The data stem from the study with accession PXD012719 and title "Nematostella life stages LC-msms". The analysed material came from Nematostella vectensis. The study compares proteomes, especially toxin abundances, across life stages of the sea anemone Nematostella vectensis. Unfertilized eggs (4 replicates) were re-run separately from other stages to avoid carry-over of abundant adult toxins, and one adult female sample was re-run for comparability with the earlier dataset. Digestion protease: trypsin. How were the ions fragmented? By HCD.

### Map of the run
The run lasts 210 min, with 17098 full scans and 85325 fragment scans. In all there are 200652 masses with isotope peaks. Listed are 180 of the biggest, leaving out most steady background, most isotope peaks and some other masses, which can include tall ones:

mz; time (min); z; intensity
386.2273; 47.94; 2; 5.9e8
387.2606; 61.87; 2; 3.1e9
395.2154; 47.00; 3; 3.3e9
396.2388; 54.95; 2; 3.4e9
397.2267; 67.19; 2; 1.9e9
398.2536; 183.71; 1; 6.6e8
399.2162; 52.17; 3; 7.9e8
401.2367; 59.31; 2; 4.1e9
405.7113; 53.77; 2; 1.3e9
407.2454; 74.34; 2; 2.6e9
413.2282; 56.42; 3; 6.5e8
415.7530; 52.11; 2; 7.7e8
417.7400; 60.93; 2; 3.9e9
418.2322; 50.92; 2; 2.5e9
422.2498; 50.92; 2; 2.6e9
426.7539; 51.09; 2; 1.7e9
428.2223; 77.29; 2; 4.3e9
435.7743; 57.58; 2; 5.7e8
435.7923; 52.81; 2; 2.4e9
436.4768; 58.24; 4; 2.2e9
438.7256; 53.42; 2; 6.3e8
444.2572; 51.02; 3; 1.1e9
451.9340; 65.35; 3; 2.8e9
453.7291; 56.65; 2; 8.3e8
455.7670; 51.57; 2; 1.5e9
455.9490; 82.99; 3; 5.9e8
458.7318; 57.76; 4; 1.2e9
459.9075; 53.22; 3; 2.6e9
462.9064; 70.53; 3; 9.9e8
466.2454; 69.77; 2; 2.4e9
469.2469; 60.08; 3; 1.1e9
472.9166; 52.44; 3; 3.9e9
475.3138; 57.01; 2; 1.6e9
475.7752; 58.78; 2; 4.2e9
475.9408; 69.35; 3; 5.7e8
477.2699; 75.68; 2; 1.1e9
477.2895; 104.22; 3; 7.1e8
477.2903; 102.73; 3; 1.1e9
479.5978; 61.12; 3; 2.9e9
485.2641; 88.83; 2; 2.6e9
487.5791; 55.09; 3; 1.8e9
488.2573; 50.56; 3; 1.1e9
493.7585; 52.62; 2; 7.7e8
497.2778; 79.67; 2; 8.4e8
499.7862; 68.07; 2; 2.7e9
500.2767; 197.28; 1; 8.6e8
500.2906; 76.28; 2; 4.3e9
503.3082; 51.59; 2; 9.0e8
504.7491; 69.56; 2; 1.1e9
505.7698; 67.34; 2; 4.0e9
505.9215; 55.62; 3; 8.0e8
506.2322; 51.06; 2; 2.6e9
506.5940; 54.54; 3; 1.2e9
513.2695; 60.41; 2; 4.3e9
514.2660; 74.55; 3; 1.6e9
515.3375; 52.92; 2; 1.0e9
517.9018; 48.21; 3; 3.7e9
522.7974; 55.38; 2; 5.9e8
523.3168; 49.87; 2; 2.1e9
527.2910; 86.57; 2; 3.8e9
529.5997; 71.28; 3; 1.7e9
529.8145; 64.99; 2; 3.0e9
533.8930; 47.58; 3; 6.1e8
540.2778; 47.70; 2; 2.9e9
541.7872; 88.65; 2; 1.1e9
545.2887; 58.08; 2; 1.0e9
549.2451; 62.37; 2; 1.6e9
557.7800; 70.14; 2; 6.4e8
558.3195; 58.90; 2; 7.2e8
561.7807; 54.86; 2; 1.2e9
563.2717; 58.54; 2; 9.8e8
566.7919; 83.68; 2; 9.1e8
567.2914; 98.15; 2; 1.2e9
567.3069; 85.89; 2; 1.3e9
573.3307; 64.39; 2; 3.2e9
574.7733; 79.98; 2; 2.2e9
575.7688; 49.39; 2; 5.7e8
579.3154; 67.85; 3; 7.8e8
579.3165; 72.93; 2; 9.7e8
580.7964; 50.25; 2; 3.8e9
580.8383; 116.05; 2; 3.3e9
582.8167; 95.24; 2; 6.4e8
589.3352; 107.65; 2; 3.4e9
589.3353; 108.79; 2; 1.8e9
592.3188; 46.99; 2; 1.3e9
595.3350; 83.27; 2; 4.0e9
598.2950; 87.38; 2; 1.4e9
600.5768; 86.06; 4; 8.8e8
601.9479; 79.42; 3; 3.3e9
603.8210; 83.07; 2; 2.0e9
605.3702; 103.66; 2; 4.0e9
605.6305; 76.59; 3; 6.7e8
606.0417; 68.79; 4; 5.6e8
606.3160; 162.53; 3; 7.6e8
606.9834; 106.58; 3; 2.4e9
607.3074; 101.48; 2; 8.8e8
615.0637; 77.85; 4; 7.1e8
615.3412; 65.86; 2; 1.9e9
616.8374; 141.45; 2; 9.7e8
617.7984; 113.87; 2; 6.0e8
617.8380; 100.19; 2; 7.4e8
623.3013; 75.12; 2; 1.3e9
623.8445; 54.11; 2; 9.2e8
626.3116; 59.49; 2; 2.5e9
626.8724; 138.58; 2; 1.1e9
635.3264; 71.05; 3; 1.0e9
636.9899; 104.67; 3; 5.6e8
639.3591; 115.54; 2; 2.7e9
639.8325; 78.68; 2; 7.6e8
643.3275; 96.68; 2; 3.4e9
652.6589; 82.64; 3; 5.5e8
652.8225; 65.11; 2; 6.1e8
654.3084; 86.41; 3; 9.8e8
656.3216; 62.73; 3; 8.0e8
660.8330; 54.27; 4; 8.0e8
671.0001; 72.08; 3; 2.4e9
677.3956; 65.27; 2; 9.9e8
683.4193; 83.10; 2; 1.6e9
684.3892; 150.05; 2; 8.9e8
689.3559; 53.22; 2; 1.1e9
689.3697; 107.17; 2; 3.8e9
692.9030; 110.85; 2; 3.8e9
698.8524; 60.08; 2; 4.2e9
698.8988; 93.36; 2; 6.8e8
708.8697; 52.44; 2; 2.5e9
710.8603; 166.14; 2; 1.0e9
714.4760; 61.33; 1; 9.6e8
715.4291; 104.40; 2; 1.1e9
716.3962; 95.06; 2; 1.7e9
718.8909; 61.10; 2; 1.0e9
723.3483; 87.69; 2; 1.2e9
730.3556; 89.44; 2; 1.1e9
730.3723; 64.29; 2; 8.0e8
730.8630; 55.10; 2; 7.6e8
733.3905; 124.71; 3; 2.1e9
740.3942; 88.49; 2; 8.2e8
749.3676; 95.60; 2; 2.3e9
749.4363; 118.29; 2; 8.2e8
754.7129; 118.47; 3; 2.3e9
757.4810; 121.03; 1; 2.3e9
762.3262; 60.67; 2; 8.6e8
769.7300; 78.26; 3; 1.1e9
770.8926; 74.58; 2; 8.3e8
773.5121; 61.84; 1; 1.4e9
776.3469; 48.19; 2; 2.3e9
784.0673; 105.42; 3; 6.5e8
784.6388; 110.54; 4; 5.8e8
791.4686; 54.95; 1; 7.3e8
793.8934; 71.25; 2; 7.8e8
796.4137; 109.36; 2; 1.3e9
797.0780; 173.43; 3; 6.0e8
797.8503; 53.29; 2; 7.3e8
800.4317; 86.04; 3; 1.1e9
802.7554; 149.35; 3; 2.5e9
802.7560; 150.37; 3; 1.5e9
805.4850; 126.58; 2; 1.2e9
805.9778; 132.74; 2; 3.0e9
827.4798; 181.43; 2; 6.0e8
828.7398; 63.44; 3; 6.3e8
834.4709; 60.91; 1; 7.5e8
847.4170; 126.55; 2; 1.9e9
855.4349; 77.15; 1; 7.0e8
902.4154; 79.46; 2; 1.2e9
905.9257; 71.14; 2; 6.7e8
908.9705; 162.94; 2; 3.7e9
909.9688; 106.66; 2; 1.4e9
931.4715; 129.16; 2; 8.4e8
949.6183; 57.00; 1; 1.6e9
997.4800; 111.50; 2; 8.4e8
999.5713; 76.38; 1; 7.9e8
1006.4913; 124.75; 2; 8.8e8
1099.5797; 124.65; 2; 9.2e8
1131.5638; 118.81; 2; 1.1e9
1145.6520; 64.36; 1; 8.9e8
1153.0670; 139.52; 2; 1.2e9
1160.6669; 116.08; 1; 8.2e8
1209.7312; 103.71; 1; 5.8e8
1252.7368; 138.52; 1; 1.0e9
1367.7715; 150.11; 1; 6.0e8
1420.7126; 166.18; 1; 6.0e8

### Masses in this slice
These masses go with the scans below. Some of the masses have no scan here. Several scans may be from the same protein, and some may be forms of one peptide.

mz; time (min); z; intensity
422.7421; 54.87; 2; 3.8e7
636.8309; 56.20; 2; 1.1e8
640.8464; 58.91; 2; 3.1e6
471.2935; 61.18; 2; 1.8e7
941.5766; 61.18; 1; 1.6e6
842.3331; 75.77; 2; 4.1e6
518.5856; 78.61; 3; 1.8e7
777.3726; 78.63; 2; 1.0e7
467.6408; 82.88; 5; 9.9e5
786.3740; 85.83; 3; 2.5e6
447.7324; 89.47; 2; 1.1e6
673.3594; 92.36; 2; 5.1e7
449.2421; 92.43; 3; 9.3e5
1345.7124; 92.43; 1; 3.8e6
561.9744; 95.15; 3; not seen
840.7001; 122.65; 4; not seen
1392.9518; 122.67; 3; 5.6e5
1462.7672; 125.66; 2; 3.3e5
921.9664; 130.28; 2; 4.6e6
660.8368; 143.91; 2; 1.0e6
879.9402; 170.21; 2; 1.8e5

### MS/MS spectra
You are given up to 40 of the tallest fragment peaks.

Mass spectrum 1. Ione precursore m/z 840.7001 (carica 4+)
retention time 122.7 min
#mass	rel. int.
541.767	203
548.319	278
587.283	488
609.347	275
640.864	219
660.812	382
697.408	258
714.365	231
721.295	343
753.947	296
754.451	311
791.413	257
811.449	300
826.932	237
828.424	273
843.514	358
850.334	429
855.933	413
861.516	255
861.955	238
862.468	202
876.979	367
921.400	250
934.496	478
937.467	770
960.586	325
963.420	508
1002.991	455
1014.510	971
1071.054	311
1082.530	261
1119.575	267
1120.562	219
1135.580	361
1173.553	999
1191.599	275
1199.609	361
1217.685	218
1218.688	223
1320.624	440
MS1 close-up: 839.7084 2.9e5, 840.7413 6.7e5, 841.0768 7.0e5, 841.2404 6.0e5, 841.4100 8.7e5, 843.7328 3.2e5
Match: not identified

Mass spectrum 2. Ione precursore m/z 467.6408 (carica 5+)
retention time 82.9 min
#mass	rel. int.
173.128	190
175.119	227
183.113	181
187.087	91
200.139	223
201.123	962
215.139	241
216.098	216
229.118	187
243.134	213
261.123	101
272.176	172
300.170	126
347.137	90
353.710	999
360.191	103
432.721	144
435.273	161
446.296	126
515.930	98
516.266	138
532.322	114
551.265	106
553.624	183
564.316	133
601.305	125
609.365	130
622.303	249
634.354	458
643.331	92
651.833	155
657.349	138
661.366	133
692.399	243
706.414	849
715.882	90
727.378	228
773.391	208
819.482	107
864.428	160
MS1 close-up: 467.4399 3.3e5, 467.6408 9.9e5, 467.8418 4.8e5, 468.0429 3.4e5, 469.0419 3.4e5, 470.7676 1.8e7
Match: TNMQSLIDKTHTVHYELFR with an M+1 precursor
Match probability: 0.99
Matched peaks: 175.119 (y(1)); 435.273 (y(3)); 564.316 (y(4)); 727.378 (y(5)); 864.428 (y(6)); 432.721 (y(6)^2+); 601.305 (y(9)^2+); 651.833 (y(10)^2+); 715.882 (y(11)^2+); 773.391 (y(12)^2+); 515.930 (y(12)^3+); 553.624 (y(13)^3+); 216.098 (b(2)); 347.137 (b(3)); 516.266 (b(9)^2+); 643.331 (y(10)-17^2+)

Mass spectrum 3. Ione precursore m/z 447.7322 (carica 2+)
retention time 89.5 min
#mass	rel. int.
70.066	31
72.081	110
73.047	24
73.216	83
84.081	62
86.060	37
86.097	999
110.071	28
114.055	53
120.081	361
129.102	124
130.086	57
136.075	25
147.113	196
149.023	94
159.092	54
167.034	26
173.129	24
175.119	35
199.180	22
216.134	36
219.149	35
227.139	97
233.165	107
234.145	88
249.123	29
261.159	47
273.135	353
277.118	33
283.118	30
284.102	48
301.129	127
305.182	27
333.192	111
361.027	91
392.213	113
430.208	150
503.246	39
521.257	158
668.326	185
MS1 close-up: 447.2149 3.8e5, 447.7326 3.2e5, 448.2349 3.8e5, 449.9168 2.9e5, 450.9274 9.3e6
Match: [Acetyl]-ALFESASK
Match probability: 0.99
Matched peaks: 147.113 (y(1)); 234.145 (y(2)); 305.182 (y(3)); 392.213 (y(4)); 521.257 (y(5)); 668.326 (y(6)); 114.055 (b(1)); 227.139 (b(2)); 503.246 (b(4)); 129.102 (y(1)-18); 130.086 (y(1)-17); 216.134 (y(2)-18); 86.060 (a(1)); 233.165 (internal LF-28); 249.123 (internal FE-28); 261.159 (internal LF); 277.118 (internal FE); 84.081 (Imm-K-17); 86.097 (Imm-L/I); 120.081 (Imm-F)

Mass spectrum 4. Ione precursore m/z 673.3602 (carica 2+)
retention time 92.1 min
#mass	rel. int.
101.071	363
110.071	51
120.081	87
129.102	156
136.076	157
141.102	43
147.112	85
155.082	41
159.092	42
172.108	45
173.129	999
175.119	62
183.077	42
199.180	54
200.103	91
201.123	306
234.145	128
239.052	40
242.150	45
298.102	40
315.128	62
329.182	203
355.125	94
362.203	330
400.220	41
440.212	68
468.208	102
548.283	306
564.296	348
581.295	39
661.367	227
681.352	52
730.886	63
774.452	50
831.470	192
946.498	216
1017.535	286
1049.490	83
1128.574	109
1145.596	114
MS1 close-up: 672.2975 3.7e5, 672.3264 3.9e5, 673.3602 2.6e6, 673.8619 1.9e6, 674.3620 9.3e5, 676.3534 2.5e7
Match: SIQADGLLWGASK
Match probability: 0.99
Matched peaks: 147.112 (y(1)); 234.145 (y(2)); 362.203 (y(4)); 548.283 (y(5)); 661.367 (y(6)); 774.452 (y(7)); 831.470 (y(8)); 946.498 (y(9)); 1017.535 (y(10)); 1145.596 (y(11)); 201.123 (b(2)); 329.182 (b(3)); 400.220 (b(4)); 129.102 (y(1)-18); 1128.574 (y(11)-17); 564.296 (y(11)-18^2+); 173.129 (a(2)); 172.108 (internal QA-28); 200.103 (internal QA); 242.150 (internal IQ); 315.128 (internal QAD); 101.071 (Imm-Q); 159.092 (Imm-W)

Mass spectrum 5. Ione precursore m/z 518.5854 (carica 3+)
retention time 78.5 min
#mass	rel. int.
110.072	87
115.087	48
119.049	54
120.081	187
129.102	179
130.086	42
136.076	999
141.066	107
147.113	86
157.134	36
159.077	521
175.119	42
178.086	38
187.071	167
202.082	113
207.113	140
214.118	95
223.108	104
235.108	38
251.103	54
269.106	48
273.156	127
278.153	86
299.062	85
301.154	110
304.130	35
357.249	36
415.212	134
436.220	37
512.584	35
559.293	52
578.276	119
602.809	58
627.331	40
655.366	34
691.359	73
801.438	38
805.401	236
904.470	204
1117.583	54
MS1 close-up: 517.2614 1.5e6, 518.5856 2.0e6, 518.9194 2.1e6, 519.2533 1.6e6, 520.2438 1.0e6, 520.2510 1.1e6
Match: DAYSGGVVNLYHMK
Match probability: 0.99
Matched peaks: 147.113 (y(1)); 278.153 (y(2)); 415.212 (y(3)); 578.276 (y(4)); 691.359 (y(5)); 805.401 (y(6)); 904.470 (y(7)); 1117.583 (y(10)); 559.293 (y(10)^2+); 602.809 (y(11)^2+); 187.071 (b(2)); 129.102 (y(1)-18); 130.086 (y(1)-17); 159.077 (a(2)); 512.584 (precursor-18^3+); 202.082 (internal SGG); 207.113 (internal AY-28); 214.118 (internal VN); 223.108 (internal YS-28); 235.108 (internal AY); 251.103 (internal YS); 269.106 (internal HM); 110.072 (Imm-H); 136.076 (Imm-Y)

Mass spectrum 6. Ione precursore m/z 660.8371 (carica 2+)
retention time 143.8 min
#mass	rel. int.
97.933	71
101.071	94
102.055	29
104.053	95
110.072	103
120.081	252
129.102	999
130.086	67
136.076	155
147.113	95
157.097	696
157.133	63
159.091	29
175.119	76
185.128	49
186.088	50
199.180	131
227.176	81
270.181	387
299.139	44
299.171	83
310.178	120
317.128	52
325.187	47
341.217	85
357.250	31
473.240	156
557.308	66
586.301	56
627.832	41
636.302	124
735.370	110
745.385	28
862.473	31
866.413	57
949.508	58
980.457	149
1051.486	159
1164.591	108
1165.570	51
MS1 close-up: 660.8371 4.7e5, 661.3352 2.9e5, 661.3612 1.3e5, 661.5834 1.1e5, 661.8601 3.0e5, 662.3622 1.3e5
Match: [Carbamyl]-ILANMVYYYK
Match probability: 0.90
Matched peaks: 147.113 (y(1)); 310.178 (y(2)); 473.240 (y(3)); 636.302 (y(4)); 735.370 (y(5)); 866.413 (y(6)); 980.457 (y(7)); 1051.486 (y(8)); 157.097 (b(1)); 270.181 (b(2)); 341.217 (b(3)); 586.301 (b(5)); 130.086 (y(1)-17); 129.102 (a(1)); 157.133 (internal LA-28); 185.128 (internal LA); 186.088 (internal AN); 299.171 (internal LAN); 317.128 (internal ANM); 104.053 (Imm-M); 136.076 (Imm-Y)

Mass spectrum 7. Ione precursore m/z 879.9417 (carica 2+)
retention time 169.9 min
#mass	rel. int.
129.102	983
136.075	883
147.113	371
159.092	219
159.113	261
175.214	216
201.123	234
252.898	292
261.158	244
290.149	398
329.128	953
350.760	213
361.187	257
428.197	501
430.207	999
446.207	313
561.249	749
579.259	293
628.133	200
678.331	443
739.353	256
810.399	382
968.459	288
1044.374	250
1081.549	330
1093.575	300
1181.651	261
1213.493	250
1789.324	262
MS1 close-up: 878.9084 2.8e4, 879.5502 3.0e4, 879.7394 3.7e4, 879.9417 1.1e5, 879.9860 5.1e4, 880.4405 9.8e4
Match: [Carbamyl]-FVASMVLSAAGDSLGYK
Match probability: 0.90
Matched peaks: 147.113 (y(1)); 810.399 (y(8)); 968.459 (y(10)); 1081.549 (y(11)); 290.149 (b(2)); 361.187 (b(3)); 579.259 (b(5)); 678.331 (b(6)); 129.102 (y(1)-18); 430.207 (b(4)-18); 561.249 (b(5)-18); 201.123 (internal LS); 136.075 (Imm-Y)

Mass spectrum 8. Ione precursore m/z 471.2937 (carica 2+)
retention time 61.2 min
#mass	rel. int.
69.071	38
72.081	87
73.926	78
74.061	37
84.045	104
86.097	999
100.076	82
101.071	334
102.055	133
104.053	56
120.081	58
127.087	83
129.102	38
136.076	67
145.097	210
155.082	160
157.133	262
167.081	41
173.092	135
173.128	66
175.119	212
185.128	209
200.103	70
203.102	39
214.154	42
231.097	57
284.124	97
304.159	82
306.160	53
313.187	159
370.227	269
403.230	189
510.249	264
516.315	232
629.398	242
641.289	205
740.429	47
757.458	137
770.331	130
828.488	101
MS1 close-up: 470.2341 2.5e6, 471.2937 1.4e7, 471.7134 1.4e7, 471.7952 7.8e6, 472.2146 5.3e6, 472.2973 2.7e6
Match: IAQLIVER
Match probability: 0.99
Matched peaks: 175.119 (y(1)); 304.159 (y(2)); 403.230 (y(3)); 516.315 (y(4)); 629.398 (y(5)); 757.458 (y(6)); 828.488 (y(7)); 185.128 (b(2)); 313.187 (b(3)); 740.429 (y(6)-17); 370.227 (y(6)-18^2+); 157.133 (a(2)); 200.103 (internal AQ); 72.081 (Imm-V); 84.045 (Imm-E-18); 86.097 (Imm-L/I); 101.071 (Imm-Q); 102.055 (Imm-E)

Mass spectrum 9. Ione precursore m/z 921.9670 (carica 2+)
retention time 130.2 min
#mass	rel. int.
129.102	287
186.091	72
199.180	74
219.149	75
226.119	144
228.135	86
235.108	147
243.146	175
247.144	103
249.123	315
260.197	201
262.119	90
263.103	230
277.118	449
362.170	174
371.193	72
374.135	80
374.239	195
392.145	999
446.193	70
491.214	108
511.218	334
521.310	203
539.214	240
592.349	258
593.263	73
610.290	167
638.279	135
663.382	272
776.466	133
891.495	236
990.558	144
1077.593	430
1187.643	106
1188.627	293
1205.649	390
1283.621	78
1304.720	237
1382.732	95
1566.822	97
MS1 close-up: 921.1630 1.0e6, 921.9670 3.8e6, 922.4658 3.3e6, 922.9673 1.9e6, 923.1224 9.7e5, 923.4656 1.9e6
Match: FEDFVQSVDIAAFNKI
Match probability: 0.99
Matched peaks: 260.197 (y(2)); 374.239 (y(3)); 521.310 (y(4)); 592.349 (y(5)); 663.382 (y(6)); 776.466 (y(7)); 891.495 (y(8)); 990.558 (y(9)); 1077.593 (y(10)); 1205.649 (y(11)); 1304.720 (y(12)); 1566.822 (y(14)); 277.118 (b(2)); 392.145 (b(3)); 539.214 (b(4)); 638.279 (b(5)); 1187.643 (y(11)-18); 1188.627 (y(11)-17); 374.135 (b(3)-18); 249.123 (a(2)); 511.218 (a(4)); 610.290 (a(5)); 219.149 (internal FV-28); 228.135 (internal VQ); 235.108 (internal DF-28); 243.146 (internal NK); 247.144 (internal FV); 262.119 (internal FN); 263.103 (internal DF); 362.170 (internal DFV); 371.193 (internal DIAA); 491.214 (internal EDFV)

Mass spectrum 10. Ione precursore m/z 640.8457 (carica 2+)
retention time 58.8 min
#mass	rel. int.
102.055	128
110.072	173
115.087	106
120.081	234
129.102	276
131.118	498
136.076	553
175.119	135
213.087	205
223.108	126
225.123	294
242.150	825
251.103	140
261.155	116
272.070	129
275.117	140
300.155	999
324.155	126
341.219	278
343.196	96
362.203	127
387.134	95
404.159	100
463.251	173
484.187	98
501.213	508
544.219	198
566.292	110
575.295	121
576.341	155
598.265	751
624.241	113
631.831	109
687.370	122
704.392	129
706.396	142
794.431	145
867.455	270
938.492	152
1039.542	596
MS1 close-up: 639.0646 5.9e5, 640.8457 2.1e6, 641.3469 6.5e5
Match: LQTAYQLTTGGK
Match probability: 0.99
Matched peaks: 261.155 (y(3)); 362.203 (y(4)); 463.251 (y(5)); 704.392 (y(7)); 867.455 (y(8)); 938.492 (y(9)); 1039.542 (y(10)); 242.150 (b(2)); 343.196 (b(3)); 129.102 (y(1)-18); 687.370 (y(7)-17); 575.295 (y(11)-18^2+); 225.123 (b(2)-17); 136.076 (Imm-Y)

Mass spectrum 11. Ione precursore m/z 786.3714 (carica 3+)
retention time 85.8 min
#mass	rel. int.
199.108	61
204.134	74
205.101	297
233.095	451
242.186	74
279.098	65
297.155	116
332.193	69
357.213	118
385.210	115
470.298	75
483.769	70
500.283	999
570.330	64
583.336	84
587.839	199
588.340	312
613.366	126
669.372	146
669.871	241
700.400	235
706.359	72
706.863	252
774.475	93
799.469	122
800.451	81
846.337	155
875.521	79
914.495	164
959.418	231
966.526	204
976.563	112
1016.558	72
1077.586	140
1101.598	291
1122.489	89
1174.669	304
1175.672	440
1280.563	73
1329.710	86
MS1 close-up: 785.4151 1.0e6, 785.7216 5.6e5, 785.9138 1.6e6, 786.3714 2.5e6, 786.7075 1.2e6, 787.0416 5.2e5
Match: GSSHAAGYDLYSAYDVSIPAQGK
Match probability: 0.99
Matched peaks: 204.134 (y(2)); 332.193 (y(3)); 500.283 (y(5)); 613.366 (y(6)); 700.400 (y(7)); 799.469 (y(8)); 914.495 (y(9)); 846.337 (b(9)); 959.418 (b(10)); 1122.489 (b(11)); 1280.563 (b(13)); 297.155 (internal PAQ)
Looks chimeric with: TMYPTTTGTSVLGIK, 2+, precursor 785.41. Ions: 233.095 (b(2)); 774.475 (y(8)); 875.521 (y(9)); 976.563 (y(10)); 1174.669 (y(12))

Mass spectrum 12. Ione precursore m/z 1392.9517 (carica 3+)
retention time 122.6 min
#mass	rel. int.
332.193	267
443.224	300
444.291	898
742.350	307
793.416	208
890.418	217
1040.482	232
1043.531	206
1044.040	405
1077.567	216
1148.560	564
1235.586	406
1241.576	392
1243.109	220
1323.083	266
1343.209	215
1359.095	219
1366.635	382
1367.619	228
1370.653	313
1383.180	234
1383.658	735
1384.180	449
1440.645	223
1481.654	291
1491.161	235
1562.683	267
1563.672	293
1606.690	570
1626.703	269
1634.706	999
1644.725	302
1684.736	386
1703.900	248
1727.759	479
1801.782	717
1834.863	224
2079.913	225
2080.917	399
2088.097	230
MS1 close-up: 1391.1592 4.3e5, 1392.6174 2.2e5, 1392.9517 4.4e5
Match: LSNQMFSVGSGSTYAYGVMDSGYKYDMSPEEAYDLGVR with an M+2 precursor
Match probability: 0.90
Matched peaks: 444.291 (y(4)); 793.416 (y(7)); 1148.560 (y(10)); 1235.586 (y(11)); 1366.635 (y(12)); 1481.654 (y(13)); 1644.725 (y(14)); 2079.913 (y(18)); 1040.482 (y(18)^2+); 1323.083 (y(23)^2+); 1634.706 (y(30)^2+); 1727.759 (y(32)^2+); 443.224 (b(4)); 1562.683 (b(29)^2+); 1626.703 (y(14)-18); 890.418 (b(8)-17); 2080.917 (y(18) 13C)

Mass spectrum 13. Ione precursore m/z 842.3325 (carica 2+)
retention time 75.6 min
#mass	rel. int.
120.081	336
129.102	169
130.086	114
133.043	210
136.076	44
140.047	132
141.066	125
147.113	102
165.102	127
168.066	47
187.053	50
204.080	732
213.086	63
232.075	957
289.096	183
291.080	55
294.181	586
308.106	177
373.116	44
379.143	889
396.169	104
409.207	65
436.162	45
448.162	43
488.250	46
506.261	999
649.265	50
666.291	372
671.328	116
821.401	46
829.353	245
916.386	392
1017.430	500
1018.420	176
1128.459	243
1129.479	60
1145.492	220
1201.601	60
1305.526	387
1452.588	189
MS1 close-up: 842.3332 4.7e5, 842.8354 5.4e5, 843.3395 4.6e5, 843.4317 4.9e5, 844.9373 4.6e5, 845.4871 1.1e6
Match: C[Carbamidomethyl]AFC[Carbamidomethyl]QTSYC[Carbamidomethyl]PDFK
Match probability: 0.99
Matched peaks: 147.113 (y(1)); 294.181 (y(2)); 409.207 (y(3)); 506.261 (y(4)); 666.291 (y(5)); 829.353 (y(6)); 916.386 (y(7)); 1017.430 (y(8)); 1145.492 (y(9)); 1305.526 (y(10)); 1452.588 (y(11)); 232.075 (b(2)); 379.143 (b(3)); 129.102 (y(1)-18); 130.086 (y(1)-17); 488.250 (y(4)-18); 649.265 (y(5)-17); 1128.459 (y(9)-17); 133.043 (a(1)); 204.080 (a(2)); 213.086 (internal PD); 289.096 (internal C[Carbamidomethyl]Q); 308.106 (internal FC[Carbamidomethyl]); 373.116 (internal C[Carbamidomethyl]PD); 436.162 (internal FC[Carbamidomethyl]Q); 120.081 (Imm-F); 136.076 (Imm-Y)

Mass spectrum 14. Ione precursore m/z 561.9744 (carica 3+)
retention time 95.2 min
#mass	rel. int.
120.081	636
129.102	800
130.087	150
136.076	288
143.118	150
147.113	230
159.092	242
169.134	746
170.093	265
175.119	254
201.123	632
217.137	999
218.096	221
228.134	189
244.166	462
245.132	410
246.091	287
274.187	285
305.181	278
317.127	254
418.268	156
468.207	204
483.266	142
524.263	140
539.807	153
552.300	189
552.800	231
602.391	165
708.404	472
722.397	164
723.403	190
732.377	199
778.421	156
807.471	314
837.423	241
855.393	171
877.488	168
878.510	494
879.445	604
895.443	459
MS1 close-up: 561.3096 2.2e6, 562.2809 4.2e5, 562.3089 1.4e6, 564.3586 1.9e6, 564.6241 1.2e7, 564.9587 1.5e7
Match: LNVDHEFVQAIIASK
Match probability: 0.90
Matched peaks: 147.113 (y(1)); 305.181 (y(3)); 418.268 (y(4)); 602.391 (y(6)); 228.134 (b(2)); 855.393 (b(7)); 129.102 (y(1)-18); 130.087 (y(1)-17); 201.123 (y(4)-17^2+); 120.081 (Imm-F)

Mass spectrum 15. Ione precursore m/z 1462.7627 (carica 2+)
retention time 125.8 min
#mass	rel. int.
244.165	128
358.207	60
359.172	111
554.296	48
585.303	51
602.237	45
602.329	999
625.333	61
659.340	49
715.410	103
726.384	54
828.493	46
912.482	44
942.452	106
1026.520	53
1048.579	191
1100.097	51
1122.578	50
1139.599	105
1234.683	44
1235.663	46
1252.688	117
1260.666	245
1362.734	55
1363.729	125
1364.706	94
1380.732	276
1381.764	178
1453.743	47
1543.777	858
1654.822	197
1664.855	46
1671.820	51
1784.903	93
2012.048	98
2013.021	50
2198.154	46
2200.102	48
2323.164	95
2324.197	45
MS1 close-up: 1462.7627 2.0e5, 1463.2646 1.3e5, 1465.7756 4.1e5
Match: APGGTIQTSVNLLQPGEPDGYIIPFNPK with an M+1 precursor
Match probability: 0.99
Matched peaks: 244.165 (y(2)); 358.207 (y(3)); 602.329 (y(5)); 715.410 (y(6)); 828.493 (y(7)); 1048.579 (y(9)); 1260.666 (y(11)); 1543.777 (y(14)); 1671.820 (y(15)); 1784.903 (y(16)); 2012.048 (y(18)); 2198.154 (y(20)); 625.333 (b(7)); 726.384 (b(8)); 912.482 (b(10)); 1026.520 (b(11)); 1139.599 (b(12)); 1252.688 (b(13)); 1380.732 (b(14)); 585.303 (y(5)-17); 1654.822 (y(15)-17); 1122.578 (b(12)-17); 1234.683 (b(13)-18); 1235.663 (b(13)-17); 1362.734 (b(14)-18); 1363.729 (b(14)-17); 1453.743 (precursor-17^2+); 359.172 (internal PFN); 554.296 (internal PGGTIQ); 659.340 (internal PDGYII)

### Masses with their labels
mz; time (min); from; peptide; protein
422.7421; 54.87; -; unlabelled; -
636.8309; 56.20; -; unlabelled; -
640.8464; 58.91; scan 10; LQTAYQLTTGGK; Coatomer subunit alpha (A7S9A4)
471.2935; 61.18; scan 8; IAQLIVER; Deoxyuridine 5'-triphosphate nucleotidohydrolase (A7RPL3)
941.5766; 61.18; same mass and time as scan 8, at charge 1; IAQLIVER; Deoxyuridine 5'-triphosphate nucleotidohydrolase (A7RPL3)
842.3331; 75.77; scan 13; C[Carbamidomethyl]AFC[Carbamidomethyl]QTSYC[Carbamidomethyl]PDFK; Coatomer subunit alpha (A7S9A4)
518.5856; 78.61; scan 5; DAYSGGVVNLYHMK; Proteasome subunit beta (A7SQV3)
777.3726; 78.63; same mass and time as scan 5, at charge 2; DAYSGGVVNLYHMK; Proteasome subunit beta (A7SQV3)
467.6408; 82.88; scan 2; TNMQSLIDKTHTVHYELFR with an M+1 precursor; Septin (A7SE59)
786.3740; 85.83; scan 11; GSSHAAGYDLYSAYDVSIPAQGK; Deoxyuridine 5'-triphosphate nucleotidohydrolase (A7RPL3)
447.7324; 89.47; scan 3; [Acetyl]-ALFESASK; Gasdermin pore forming domain-containing protein (A7T146)
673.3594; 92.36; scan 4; SIQADGLLWGASK; Translation elongation factor EF1B beta/delta subunit guanine nucleotide exchange domain-containing protein (A8DVB0)
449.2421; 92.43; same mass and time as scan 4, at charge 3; SIQADGLLWGASK; Translation elongation factor EF1B beta/delta subunit guanine nucleotide exchange domain-containing protein (A8DVB0)
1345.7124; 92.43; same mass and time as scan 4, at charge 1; SIQADGLLWGASK; Translation elongation factor EF1B beta/delta subunit guanine nucleotide exchange domain-containing protein (A8DVB0)
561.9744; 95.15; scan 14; LNVDHEFVQAIIASK; Gasdermin pore forming domain-containing protein (A7T146)
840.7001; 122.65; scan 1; unlabelled; -
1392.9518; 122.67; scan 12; LSNQMFSVGSGSTYAYGVMDSGYKYDMSPEEAYDLGVR with an M+2 precursor; Proteasome subunit beta (A7SQV3)
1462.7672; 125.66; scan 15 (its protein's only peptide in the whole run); APGGTIQTSVNLLQPGEPDGYIIPFNPK with an M+1 precursor; ADP-ribosylhydrolase ARH1 (A7SS51) (rests on one peptide)
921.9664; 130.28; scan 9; FEDFVQSVDIAAFNKI; Translation elongation factor EF1B beta/delta subunit guanine nucleotide exchange domain-containing protein (A8DVB0)
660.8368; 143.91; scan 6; [Carbamyl]-ILANMVYYYK; Proteasome subunit beta (A7SQV3)
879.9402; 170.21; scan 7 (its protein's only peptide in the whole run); [Carbamyl]-FVASMVLSAAGDSLGYK; ADP-ribosylhydrolase ARH1 (A7SS51) (rests on one peptide)

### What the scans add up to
- Scans 3 and 14: 2 peptides of Gasdermin pore forming domain-containing protein (NEMVEDRAFT_v1g248453, A7T146). These scans cover residues 2-9 and 140-154 of its 472 residues.
- Scans 4 and 9: 2 peptides of Translation elongation factor EF1B beta/delta subunit guanine nucleotide exchange domain-containing protein (NEMVEDRAFT_v1g155941, A8DVB0). These scans cover residues 29-41 and 75-90 of its 90 residues.
- Scans 5, 6 and 12: 3 peptides of Proteasome subunit beta (NEMVEDRAFT_v1g173323, A7SQV3). These scans cover residues 156-165, 195-232 and 241-254 of its 279 residues.
- Scans 7 and 15: 2 peptides of ADP-ribosylhydrolase ARH1 (NEMVEDRAFT_v1g235880, A7SS51). These scans cover residues 4-20 and 98-125 of its 354 residues.
- Scans 8 and 11: 2 peptides of Deoxyuridine 5'-triphosphate nucleotidohydrolase (NEMVEDRAFT_v1g239804, A7RPL3). These scans cover residues 40-62 and 128-135 of its 162 residues.
- Scans 10 and 13: 2 peptides of Coatomer subunit alpha (NEMVEDRAFT_v1g187173, A7S9A4). These scans cover residues 1010-1021 and 1185-1197 of its 1224 residues.